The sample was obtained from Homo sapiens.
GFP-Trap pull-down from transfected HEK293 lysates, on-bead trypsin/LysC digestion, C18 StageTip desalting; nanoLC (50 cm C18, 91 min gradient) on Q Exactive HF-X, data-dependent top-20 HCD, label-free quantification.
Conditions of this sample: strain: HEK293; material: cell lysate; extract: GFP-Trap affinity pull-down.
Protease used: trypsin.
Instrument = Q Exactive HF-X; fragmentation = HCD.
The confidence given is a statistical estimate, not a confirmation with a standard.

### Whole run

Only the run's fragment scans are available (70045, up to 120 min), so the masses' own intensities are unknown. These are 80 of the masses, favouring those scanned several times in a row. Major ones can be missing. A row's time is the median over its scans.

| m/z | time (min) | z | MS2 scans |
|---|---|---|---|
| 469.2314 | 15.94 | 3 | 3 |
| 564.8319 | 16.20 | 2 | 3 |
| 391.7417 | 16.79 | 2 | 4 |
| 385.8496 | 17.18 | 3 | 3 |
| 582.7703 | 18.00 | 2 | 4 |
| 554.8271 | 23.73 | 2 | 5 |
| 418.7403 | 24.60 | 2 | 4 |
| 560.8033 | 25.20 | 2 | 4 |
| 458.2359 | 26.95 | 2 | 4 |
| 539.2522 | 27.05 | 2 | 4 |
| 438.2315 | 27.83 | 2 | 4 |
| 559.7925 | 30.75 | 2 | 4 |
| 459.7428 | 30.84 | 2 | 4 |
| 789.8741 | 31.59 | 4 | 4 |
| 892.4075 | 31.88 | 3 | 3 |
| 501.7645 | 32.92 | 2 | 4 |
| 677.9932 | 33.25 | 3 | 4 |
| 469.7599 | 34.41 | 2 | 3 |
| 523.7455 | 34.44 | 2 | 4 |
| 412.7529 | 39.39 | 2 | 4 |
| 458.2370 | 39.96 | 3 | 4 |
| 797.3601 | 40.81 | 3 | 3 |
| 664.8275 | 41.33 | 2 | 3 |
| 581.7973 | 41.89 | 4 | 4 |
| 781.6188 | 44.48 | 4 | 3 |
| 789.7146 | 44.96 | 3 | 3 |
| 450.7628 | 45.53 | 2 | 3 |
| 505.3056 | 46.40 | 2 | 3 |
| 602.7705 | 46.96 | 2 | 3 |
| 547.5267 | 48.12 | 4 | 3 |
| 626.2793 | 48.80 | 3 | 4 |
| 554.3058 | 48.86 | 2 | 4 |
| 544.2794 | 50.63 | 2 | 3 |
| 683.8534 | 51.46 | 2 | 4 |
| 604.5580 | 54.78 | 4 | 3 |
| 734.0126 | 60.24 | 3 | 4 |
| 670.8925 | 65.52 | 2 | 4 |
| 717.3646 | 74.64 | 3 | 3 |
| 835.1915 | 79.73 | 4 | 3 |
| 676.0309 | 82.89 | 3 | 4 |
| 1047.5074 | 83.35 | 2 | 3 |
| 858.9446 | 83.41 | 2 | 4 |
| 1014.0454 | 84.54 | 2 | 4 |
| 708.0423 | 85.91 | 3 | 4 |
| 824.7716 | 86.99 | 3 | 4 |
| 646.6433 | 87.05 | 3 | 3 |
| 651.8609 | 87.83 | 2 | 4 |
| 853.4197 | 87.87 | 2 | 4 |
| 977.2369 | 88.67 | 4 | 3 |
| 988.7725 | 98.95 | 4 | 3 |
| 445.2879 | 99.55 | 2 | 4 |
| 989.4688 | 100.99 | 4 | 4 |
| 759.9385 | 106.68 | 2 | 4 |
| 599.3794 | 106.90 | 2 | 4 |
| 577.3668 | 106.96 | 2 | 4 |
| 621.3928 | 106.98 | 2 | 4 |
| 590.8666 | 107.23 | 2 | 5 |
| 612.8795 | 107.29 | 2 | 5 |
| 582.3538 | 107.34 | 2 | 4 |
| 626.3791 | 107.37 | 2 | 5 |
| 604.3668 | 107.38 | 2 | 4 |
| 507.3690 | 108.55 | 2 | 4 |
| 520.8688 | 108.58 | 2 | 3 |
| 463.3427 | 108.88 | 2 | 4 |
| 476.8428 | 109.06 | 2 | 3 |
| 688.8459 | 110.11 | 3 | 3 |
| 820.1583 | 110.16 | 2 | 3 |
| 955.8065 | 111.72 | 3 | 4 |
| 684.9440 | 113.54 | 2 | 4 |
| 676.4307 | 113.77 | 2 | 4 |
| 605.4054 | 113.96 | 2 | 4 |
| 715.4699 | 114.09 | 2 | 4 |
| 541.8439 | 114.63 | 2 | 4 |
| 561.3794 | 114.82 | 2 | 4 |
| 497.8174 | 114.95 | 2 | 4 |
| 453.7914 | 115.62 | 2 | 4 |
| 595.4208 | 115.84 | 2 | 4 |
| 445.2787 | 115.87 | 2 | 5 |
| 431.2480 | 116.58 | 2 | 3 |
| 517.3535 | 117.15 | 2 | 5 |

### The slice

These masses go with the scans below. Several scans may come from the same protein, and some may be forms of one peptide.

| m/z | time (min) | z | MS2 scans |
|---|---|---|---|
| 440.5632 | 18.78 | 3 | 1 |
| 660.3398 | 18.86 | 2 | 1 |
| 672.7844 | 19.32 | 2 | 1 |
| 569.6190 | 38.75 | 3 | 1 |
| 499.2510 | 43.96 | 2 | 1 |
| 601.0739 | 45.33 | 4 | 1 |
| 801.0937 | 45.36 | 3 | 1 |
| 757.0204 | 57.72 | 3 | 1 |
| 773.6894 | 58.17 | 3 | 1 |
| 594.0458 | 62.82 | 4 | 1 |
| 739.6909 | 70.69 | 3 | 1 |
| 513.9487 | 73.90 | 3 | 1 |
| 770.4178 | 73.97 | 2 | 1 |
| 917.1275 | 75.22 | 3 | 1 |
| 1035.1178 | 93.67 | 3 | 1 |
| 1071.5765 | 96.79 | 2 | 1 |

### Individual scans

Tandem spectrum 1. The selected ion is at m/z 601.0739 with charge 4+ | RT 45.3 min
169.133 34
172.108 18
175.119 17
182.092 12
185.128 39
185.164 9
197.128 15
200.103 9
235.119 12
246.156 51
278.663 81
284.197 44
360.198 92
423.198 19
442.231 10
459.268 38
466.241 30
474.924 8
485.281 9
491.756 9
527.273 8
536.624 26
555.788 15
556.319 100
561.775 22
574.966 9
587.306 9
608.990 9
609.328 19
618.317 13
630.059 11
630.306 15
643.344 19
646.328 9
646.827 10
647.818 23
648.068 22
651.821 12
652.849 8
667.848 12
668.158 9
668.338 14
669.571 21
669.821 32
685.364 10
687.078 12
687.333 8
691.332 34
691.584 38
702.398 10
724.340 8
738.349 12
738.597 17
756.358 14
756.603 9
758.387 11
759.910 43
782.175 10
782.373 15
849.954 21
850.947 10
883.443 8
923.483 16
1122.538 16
First choice: ALVLPHIASHHQVDPTEPVGGAR 90%
Protein: Retrotransposon-derived protein PEG10 (PEG10, Q86TG7)
Matched peaks:
  175.12 y1
  246.16 y2
  360.20 y4
  459.27 y5
  556.32 y6
  278.66 y6^2+
  685.36 y7
  442.23 y9^2+
  185.13 b2
  284.20 b3
  702.40 b13^2+
  759.91 b14^2+
  923.48 b17^2+
  668.34 y7-NH3
  849.95 b16-H2O^2+
  169.13 PV-CO internal
  197.13 PV internal
  235.12 PH internal

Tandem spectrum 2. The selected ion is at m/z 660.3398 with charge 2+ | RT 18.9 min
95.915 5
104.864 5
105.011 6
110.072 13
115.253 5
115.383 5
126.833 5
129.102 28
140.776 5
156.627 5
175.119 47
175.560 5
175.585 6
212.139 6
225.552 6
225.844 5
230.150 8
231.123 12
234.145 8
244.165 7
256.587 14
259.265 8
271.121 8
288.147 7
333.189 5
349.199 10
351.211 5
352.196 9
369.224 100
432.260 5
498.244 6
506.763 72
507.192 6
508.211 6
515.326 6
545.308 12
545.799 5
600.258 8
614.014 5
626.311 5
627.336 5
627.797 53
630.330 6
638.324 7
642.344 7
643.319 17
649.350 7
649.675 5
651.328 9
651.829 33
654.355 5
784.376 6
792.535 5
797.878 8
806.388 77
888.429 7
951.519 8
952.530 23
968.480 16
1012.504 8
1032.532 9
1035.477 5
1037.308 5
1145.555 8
First choice: MRLTQEEKER 90%
Protein: Retrotransposon-derived protein PEG10 (PEG10, Q86TG7)
Matched peaks:
  175.12 y1
  432.26 y3
  1032.53 y8
  288.15 b2
  630.33 b5
  888.43 b7
  1145.56 b9
  271.12 b2-NH3
  651.33 p-H2O^2+
  651.83 p-NH3^2+

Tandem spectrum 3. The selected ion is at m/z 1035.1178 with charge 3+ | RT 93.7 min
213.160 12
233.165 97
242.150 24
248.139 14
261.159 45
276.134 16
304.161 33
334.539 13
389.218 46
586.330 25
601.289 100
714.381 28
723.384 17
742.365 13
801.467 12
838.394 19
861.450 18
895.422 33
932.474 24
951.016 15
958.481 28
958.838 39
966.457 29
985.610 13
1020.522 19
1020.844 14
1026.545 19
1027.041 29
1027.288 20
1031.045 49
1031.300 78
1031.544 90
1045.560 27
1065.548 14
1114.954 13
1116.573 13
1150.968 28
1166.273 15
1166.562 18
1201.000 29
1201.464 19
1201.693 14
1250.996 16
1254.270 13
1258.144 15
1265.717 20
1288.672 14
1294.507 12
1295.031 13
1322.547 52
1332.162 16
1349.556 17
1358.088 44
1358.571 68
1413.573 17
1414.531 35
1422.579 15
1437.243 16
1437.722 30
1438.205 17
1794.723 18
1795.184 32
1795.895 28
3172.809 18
First choice: FLQAGWTACGAVDM[+15.9949]NE[-18.0106]FYHCFLPAEER 15%; FLQAGWTACGAVD[-18.0106]M[+15.9949]NEFYHCFLPAEER 15%
The peaks do not settle the modification site.
Protein: tRNA wybutosine-synthesizing protein 4 (LCMT2, O60294), if the peptide is right
Matched peaks for the first candidate:
  304.16 y2
  601.29 y5
  714.38 y6
  861.45 y7
  1114.95 y19^2+
  1201.00 y21^2+
  1322.55 y23^2+
  1358.09 y24^2+
  261.16 b2
  389.22 b3
  1349.56 y24-NH3^2+
  1413.57 y25-NH3^2+
  233.17 a2

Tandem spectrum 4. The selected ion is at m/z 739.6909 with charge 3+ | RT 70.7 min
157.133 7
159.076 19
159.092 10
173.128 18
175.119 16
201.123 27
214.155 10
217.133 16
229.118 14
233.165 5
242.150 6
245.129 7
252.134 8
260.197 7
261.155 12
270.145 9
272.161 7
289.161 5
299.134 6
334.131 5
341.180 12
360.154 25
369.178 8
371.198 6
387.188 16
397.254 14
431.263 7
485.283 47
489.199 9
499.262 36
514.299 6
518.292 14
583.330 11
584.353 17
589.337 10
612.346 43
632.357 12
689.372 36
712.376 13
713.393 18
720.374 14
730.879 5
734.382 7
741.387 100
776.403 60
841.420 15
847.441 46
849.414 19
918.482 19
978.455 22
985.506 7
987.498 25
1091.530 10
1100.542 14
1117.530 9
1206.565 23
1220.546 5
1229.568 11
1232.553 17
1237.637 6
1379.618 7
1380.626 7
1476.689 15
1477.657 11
First choice: RVENIEPFDEFEEWHLK 99%
Protein: tRNA wybutosine-synthesizing protein 4 (LCMT2, O60294)
Matched peaks:
  260.20 y2
  397.25 y3
  583.33 y4
  712.38 y5
  841.42 y6
  1117.53 y8
  1232.55 y9
  1379.62 y10
  1476.69 y11
  499.26 b4
  612.35 b5
  741.39 b6
  371.20 b6^2+
  985.51 b8
  1100.54 b9
  1229.57 b10
  584.35 a5
  713.39 a6
  360.15 PFD internal
  489.20 EPFD internal
  159.09 immonium W
  1380.63 y10 isotope

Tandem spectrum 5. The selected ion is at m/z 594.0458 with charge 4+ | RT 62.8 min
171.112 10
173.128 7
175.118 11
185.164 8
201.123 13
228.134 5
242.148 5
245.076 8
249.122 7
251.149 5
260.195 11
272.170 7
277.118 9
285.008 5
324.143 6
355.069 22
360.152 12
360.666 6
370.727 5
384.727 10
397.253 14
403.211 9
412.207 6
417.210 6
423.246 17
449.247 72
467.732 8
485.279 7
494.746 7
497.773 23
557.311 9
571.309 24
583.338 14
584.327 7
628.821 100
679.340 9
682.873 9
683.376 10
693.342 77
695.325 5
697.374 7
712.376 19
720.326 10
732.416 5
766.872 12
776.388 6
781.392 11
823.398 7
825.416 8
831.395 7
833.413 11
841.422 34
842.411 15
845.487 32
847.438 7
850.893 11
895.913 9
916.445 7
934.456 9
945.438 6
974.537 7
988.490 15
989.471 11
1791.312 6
Against scan 4, this peptide measures about 156.10 Da heavier. Shared peaks include that scan's y2, y3, y4, y5 and y6. Shifted by that mass, divided by the ion's charge: scan 4's b6^2+ to 449.25 (b7^2+ here).
First choice: RRVENIEPFDEFEEWHLK 99%
Protein: tRNA wybutosine-synthesizing protein 4 (LCMT2, O60294)
Matched peaks:
  260.20 y2
  397.25 y3
  583.34 y4
  712.38 y5
  841.42 y6
  988.49 y7
  494.75 y7^2+
  384.73 b6^2+
  449.25 b7^2+
  497.77 b8^2+
  571.31 b9^2+
  628.82 b10^2+
  693.34 b11^2+
  766.87 b12^2+
  831.40 b13^2+
  895.91 b14^2+
  823.40 y6-H2O
  412.21 y6-H2O^2+
  850.89 y13-H2O^2+
  228.13 NI internal
  245.08 DE internal
  249.12 EF-CO internal
  251.15 HL internal
  277.12 EF internal
  324.14 WH internal
  360.15 PFD internal

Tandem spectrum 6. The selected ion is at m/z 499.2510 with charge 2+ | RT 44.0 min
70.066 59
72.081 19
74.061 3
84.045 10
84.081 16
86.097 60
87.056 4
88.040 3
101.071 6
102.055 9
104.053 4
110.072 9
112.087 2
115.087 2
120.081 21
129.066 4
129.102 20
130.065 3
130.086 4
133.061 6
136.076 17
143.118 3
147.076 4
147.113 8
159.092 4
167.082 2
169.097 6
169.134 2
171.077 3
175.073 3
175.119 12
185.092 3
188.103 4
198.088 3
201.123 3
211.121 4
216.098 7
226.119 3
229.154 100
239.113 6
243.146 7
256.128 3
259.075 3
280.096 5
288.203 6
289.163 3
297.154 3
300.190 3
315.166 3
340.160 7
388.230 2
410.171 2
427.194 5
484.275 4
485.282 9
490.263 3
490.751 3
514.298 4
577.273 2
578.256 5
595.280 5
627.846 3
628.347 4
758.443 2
First choice: SSPAGNSPAPL 90%
Protein: a variant or close relative of Retrotransposon-derived protein PEG10 (PEG10, Q86TG7)
Matched peaks:
  229.15 y2
  300.19 y3
  484.28 y5
  175.07 b2
  147.08 a2
  101.07 AG-CO internal
  129.07 AG internal
  167.08 SP-H2O internal
  169.10 PA internal
  185.09 SP internal
  226.12 PAG internal
  256.13 SPA internal
  340.16 PAGN internal
  427.19 PAGNS internal
  70.07 immonium P
  86.10 immonium L/I
  87.06 immonium N

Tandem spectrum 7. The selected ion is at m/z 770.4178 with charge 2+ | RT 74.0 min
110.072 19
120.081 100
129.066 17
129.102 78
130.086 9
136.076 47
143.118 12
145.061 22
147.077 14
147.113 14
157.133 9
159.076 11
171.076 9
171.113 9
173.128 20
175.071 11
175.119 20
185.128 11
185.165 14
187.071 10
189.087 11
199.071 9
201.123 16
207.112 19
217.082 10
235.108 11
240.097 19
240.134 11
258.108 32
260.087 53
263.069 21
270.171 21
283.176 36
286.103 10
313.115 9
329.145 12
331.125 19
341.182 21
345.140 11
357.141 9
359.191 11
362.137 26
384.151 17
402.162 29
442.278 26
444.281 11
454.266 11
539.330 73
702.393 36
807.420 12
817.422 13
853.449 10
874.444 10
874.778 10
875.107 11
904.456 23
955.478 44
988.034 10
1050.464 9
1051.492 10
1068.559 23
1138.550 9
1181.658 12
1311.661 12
First choice: SLSALIGQCIHIER 90%
Protein: Retrotransposon-derived protein PEG10 (PEG10, Q86TG7)
Matched peaks:
  175.12 y1
  955.48 y8
  1068.56 y9
  1181.66 y10
  201.12 b2
  359.19 b4
  341.18 b4-H2O
  454.27 b5-H2O
  173.13 a2
  110.07 immonium H

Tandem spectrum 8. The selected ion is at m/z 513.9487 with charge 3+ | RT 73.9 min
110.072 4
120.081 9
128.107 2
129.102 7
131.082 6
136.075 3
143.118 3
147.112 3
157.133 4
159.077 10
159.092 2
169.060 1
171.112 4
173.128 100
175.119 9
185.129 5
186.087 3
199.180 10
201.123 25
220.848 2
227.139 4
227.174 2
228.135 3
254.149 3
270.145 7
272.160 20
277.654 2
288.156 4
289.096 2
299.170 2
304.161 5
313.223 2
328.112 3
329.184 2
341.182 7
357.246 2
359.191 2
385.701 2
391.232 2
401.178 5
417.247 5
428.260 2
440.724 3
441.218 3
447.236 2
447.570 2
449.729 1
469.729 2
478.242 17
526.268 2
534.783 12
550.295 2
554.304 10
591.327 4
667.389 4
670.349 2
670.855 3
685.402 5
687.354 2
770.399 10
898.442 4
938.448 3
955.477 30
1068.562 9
Same neutral mass as scan 7, at another charge and at about the same time. Shared peaks include scan 7's b2, b4, y1, y8 and y9.
First choice: SLSALIGQCIHIER 99%
Protein: Retrotransposon-derived protein PEG10 (PEG10, Q86TG7)
Matched peaks:
  175.12 y1
  304.16 y2
  417.25 y3
  554.30 y4
  277.65 y4^2+
  667.39 y5
  770.40 y6
  385.70 y6^2+
  449.73 y7^2+
  955.48 y8
  478.24 y8^2+
  1068.56 y9
  534.78 y9^2+
  591.33 y10^2+
  201.12 b2
  288.16 b3
  359.19 b4
  440.72 y7-H2O^2+
  441.22 y7-NH3^2+
  938.45 y8-NH3
  469.73 y8-NH3^2+
  526.27 y9-NH3^2+
  270.15 b3-H2O
  341.18 b4-H2O
  173.13 a2
  131.08 SA-CO internal
  143.12 IG-CO internal
  157.13 AL-CO internal
  159.08 SA internal
  171.11 IG internal
  185.13 AL internal
  186.09 GQ internal
  199.18 LI-CO internal
  227.17 LI internal
  254.15 LSA-H2O internal
  272.16 LSA internal
  289.10 GQC internal
  299.17 IGQ internal
  110.07 immonium H

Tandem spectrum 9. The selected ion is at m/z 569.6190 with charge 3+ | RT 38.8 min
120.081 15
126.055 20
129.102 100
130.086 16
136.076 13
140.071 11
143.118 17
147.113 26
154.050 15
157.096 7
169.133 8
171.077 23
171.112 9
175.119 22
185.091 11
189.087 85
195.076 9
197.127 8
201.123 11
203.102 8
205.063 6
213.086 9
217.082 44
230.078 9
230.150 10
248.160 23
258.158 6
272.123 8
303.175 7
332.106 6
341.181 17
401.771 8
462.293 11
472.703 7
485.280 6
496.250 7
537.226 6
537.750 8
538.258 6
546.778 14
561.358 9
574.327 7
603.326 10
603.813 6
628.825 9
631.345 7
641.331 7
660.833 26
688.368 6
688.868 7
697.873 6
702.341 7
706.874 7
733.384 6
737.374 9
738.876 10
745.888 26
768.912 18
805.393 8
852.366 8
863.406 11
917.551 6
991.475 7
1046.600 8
First choice: SEDNNTEDLKVTITK 99%
Protein: tRNA wybutosine-synthesizing protein 4 (LCMT2, O60294)
Matched peaks:
  147.11 y1
  248.16 y2
  462.29 y4
  561.36 y5
  401.77 y7^2+
  917.55 y8
  1046.60 y9
  574.33 y10^2+
  631.35 y11^2+
  688.37 y12^2+
  745.89 y13^2+
  217.08 b2
  332.11 b3
  129.10 y1-H2O
  130.09 y1-NH3
  230.15 y2-H2O
  737.37 y13-NH3^2+
  189.09 a2
  688.87 y12^2+ isotope

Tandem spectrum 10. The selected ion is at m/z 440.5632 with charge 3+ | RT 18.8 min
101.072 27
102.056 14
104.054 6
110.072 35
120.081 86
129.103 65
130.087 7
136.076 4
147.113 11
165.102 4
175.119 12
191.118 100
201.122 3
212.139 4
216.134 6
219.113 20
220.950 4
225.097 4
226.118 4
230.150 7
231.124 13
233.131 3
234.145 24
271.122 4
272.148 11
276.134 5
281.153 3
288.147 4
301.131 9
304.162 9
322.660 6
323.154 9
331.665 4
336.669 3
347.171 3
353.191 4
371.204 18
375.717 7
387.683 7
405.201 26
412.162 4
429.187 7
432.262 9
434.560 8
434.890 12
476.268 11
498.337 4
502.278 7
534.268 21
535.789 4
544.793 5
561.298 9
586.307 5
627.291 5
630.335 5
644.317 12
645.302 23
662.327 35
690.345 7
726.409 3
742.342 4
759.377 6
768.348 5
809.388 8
The same neutral mass as scan 2, in a different charge state and at about the same time. Recurring here: scan 2's b2, b5, y1 and y3.
First choice: MRLTQEEKER 99%
Protein: Retrotransposon-derived protein PEG10 (PEG10, Q86TG7)
Matched peaks:
  175.12 y1
  304.16 y2
  432.26 y3
  561.30 y4
  281.15 y4^2+
  690.35 y5
  288.15 b2
  201.12 b3^2+
  502.28 b4
  630.34 b5
  759.38 b6
  272.15 y4-H2O^2+
  336.67 y5-H2O^2+
  586.31 y9-NH3^2+
  271.12 b2-NH3
  742.34 b6-NH3
  434.56 p-H2O^3+
  434.89 p-NH3^3+
  101.07 immonium Q
  102.06 immonium E
  104.05 immonium M
Probable second peptide in the scan: AFQYHSK, 2+, precursor 440.72. Ions: y1 147.11, b2 219.11, y2 234.15, b3 347.17, y3 371.20, y4 534.27, y5 662.33, y6 809.39

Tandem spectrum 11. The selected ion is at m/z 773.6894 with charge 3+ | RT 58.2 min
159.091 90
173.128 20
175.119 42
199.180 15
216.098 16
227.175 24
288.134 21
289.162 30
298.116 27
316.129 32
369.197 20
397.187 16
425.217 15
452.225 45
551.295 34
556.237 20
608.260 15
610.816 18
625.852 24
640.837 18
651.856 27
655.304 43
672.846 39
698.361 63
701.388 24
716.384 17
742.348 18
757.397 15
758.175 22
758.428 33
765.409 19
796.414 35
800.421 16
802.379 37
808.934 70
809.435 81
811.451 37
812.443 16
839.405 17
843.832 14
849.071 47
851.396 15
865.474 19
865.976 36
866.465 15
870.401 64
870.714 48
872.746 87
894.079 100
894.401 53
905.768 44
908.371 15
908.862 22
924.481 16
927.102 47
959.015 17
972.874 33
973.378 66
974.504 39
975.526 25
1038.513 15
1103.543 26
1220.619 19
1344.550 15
First choice: HSTTEVSCQNQEYLFVYGGR at M+1 98%
Protein: tRNA wybutosine-synthesizing protein 4 (LCMT2, O60294)
Matched peaks:
  175.12 y1
  289.16 y3
  452.23 y4
  551.30 y5
  698.36 y6
  811.45 y7
  974.50 y8
  1103.54 y9
  556.24 b5
  655.30 b6
  608.26 b11^2+
  1344.55 b12

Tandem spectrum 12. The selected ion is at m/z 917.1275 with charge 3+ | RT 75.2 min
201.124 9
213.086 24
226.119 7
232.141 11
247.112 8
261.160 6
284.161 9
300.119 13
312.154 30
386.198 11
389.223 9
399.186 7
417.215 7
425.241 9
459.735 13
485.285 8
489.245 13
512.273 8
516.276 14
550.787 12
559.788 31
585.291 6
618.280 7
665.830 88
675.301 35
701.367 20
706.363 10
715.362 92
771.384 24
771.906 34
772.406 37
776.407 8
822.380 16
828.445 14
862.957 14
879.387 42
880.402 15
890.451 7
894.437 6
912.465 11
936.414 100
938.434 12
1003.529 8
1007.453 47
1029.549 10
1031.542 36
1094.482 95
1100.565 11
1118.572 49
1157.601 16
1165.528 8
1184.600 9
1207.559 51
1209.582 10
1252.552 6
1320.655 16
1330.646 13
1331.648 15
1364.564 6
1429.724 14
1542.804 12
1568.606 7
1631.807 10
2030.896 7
First choice: RYGHASVFLSPDVILSAGGFGEQEGR 99%
Protein: tRNA wybutosine-synthesizing protein 4 (LCMT2, O60294)
Matched peaks:
  232.14 y2
  489.25 y4
  618.28 y5
  675.30 y6
  822.38 y7
  879.39 y8
  936.41 y9
  1007.45 y10
  1094.48 y11
  1207.56 y12
  1320.66 y13
  1631.81 y16
  585.29 b5
  771.38 b7
  386.20 b7^2+
  459.74 b8^2+
  1031.54 b9
  516.28 b9^2+
  1118.57 b10
  559.79 b10^2+
  1330.65 b12
  665.83 b12^2+
  1429.72 b13
  715.36 b13^2+
  1542.80 b14
  771.91 b14^2+
  828.45 b15^2+
  701.37 y14-H2O^2+
  1100.57 b10-H2O
  550.79 b10-H2O^2+
  706.36 b13-H2O^2+
  862.96 b16-H2O^2+
  201.12 LS internal
  213.09 PD internal
  261.16 FL internal
  300.12 SPD internal
  312.15 PDV internal
  399.19 SPDV internal
  425.24 PDVI internal
  772.41 b14^2+ isotope
  1331.65 b12 isotope

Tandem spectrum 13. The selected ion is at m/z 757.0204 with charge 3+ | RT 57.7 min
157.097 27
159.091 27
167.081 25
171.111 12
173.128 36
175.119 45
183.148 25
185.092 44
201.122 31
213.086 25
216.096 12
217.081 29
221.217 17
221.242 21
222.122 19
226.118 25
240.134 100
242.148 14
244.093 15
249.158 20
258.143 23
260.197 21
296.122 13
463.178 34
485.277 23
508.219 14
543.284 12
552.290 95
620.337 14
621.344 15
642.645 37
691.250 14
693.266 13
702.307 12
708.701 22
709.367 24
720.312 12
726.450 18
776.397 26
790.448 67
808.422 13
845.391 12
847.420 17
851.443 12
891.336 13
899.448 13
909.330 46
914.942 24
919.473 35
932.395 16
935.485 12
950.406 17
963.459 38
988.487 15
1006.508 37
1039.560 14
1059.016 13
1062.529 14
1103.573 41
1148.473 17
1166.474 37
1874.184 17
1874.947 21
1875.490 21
First choice: EKPSYDTETDPSEGLM[+15.9949]NVLK 90%
Protein: Calcyclin-binding protein (CACYBP, Q9HB71)
Matched peaks:
  260.20 y2
  620.34 y5
  790.45 y7
  1006.51 y9
  1103.57 y10
  552.29 y10^2+
  258.14 b2
  720.31 b6
  950.41 b8
  1166.47 b10
  726.45 y7-CH4SO
  543.28 y10-H2O^2+
  240.13 b2-H2O
  702.31 b6-H2O
  932.40 b8-H2O
  1148.47 b10-H2O
  463.18 PSYD internal
  693.27 PSYDTE internal

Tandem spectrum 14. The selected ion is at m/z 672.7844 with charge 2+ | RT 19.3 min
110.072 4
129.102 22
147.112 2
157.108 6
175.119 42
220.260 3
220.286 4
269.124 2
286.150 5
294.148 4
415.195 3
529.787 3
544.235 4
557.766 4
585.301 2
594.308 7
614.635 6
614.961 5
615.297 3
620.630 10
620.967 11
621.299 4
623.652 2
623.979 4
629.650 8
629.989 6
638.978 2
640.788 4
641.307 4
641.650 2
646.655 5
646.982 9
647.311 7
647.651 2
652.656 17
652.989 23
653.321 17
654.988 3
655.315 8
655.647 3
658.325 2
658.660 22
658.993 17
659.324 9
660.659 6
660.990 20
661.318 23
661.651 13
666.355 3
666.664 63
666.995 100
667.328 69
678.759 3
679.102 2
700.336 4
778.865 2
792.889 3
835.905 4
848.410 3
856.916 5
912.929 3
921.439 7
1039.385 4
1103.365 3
First choice: KIYEDGDDDM[+15.9949]K 90%
Protein: Calcyclin-binding protein (CACYBP, Q9HB71)
Matched peaks:
  147.11 y1
  294.15 y2
  1103.37 y9
  129.10 y1-H2O
  1039.39 y9-CH4SO
  640.79 p-CH4SO^2+

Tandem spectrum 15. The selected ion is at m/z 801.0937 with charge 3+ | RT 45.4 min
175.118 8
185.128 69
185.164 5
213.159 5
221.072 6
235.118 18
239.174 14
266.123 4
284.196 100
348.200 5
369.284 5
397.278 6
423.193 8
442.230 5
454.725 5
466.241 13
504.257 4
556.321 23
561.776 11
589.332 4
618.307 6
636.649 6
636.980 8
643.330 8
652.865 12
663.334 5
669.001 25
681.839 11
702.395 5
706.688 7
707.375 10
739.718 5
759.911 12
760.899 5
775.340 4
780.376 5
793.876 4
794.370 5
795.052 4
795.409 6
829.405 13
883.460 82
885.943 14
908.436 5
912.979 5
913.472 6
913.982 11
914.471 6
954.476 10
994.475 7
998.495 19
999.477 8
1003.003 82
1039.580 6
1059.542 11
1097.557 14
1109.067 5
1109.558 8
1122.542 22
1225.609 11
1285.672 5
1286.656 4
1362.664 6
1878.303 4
The same neutral mass as scan 1, in a different charge state and at about the same time. Shared peaks include that scan's b2, b3, b13^2+, b14^2+, y1, y6 and y9^2+.
First choice: ALVLPHIASHHQVDPTEPVGGAR 99%
Protein: Retrotransposon-derived protein PEG10 (PEG10, Q86TG7)
Matched peaks:
  175.12 y1
  556.32 y6
  883.46 y9
  442.23 y9^2+
  998.50 y10
  1097.56 y11
  1225.61 y12
  1362.66 y13
  681.84 y13^2+
  793.88 y15^2+
  829.41 y16^2+
  885.94 y17^2+
  954.48 y18^2+
  1003.00 y19^2+
  1059.54 y20^2+
  1109.07 y21^2+
  739.72 y21^3+
  185.13 b2
  284.20 b3
  397.28 b4
  652.87 b12^2+
  702.40 b13^2+
  759.91 b14^2+
  994.48 y19-NH3^2+
  914.47 b17-H2O^2+
  369.28 a4
  795.41 p-NH3^3+
  185.16 LV-CO internal
  213.16 LV internal
  235.12 PH internal
  266.12 HQ internal
  348.20 LPH internal
  643.33 PHIASH internal
  794.37 y15^2+ isotope

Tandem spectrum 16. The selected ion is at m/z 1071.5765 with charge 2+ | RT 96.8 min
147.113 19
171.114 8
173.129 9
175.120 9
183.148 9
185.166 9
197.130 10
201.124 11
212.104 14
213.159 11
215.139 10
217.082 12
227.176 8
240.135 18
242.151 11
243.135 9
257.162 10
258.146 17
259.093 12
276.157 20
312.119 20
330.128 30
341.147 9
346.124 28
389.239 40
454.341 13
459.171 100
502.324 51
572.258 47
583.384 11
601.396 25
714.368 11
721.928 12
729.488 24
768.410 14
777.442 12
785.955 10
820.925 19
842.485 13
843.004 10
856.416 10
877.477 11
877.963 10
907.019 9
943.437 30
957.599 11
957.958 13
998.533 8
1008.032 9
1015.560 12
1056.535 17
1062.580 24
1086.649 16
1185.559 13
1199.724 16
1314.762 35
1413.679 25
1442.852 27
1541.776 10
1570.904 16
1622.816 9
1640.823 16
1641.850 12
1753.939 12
First choice: [+42.0106]-ASEELQKDLEEVKVLLEK 99%
Protein: Calcyclin-binding protein (CACYBP, Q9HB71)
Matched peaks:
  147.11 y1
  276.16 y2
  389.24 y3
  502.32 y4
  601.40 y5
  729.49 y6
  957.60 y8
  1086.65 y9
  1199.72 y10
  1314.76 y11
  1442.85 y12
  721.93 y12^2+
  1570.90 y13
  785.96 y13^2+
  842.49 y14^2+
  907.02 y15^2+
  330.13 b3
  459.17 b4
  572.26 b5
  943.44 b8
  1056.54 b9
  1185.56 b10
  1413.68 b12
  1541.78 b13
  1640.82 b14
  820.93 b14^2+
  1753.94 b15
  877.48 b15^2+
  998.53 b17^2+
  258.15 y2-H2O
  583.38 y5-H2O
  777.44 y13-NH3^2+
  312.12 b3-H2O
  1622.82 b14-H2O
  1062.58 p-H2O^2+
  185.17 VL-CO internal
  213.16 VL internal
  215.14 EL-CO internal
  217.08 SE internal
  227.18 LL internal
  242.15 LQ internal
  243.14 EL internal
  257.16 QK internal
  259.09 EE internal
  346.12 SEE internal
  454.34 KVLL internal

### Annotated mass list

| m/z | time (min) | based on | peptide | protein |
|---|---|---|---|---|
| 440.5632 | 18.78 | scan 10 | MRLTQEEKER | PEG10 |
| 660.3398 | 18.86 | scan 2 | MRLTQEEKER | PEG10 |
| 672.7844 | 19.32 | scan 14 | KIYEDGDDDM[+15.9949]K | CACYBP |
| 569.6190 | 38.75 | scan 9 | SEDNNTEDLKVTITK | LCMT2 |
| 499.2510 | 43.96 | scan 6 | SSPAGNSPAPL | a variant or close relative of PEG10 |
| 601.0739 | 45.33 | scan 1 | ALVLPHIASHHQVDPTEPVGGAR | PEG10 |
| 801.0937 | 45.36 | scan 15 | ALVLPHIASHHQVDPTEPVGGAR | PEG10 |
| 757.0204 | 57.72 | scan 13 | EKPSYDTETDPSEGLM[+15.9949]NVLK | CACYBP |
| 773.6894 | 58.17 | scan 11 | HSTTEVSCQNQEYLFVYGGR at M+1 | LCMT2 |
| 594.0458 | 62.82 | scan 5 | RRVENIEPFDEFEEWHLK | LCMT2 |
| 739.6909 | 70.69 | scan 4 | RVENIEPFDEFEEWHLK | LCMT2 |
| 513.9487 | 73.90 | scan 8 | SLSALIGQCIHIER | PEG10 |
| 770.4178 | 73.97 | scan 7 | SLSALIGQCIHIER | PEG10 |
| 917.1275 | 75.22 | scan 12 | RYGHASVFLSPDVILSAGGFGEQEGR | LCMT2 |
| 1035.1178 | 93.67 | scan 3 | FLQAGWTACGAVDM[+15.9949]NE[-18.0106]FYHCFLPAEER (only a guess) | LCMT2, if the peptide is right |
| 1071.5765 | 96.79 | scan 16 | [+42.0106]-ASEELQKDLEEVKVLLEK | CACYBP |

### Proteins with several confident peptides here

- Scans 1, 2, 6, 7, 8, 10 and 15: 4 peptides of Retrotransposon-derived protein PEG10 (PEG10, Q86TG7) or of its close relatives.
- Scans 4, 5, 9, 11 and 12: 5 peptides of tRNA wybutosine-synthesizing protein 4 (LCMT2, O60294). These scans cover residues 285-302, 357-382, 454-468 and 482-501 of its 686 residues. Scan 3 may belong here too.
- Scans 13, 14 and 16: 3 peptides of Calcyclin-binding protein (CACYBP, Q9HB71). These scans cover residues 2-19 and 177-207 of its 228 residues.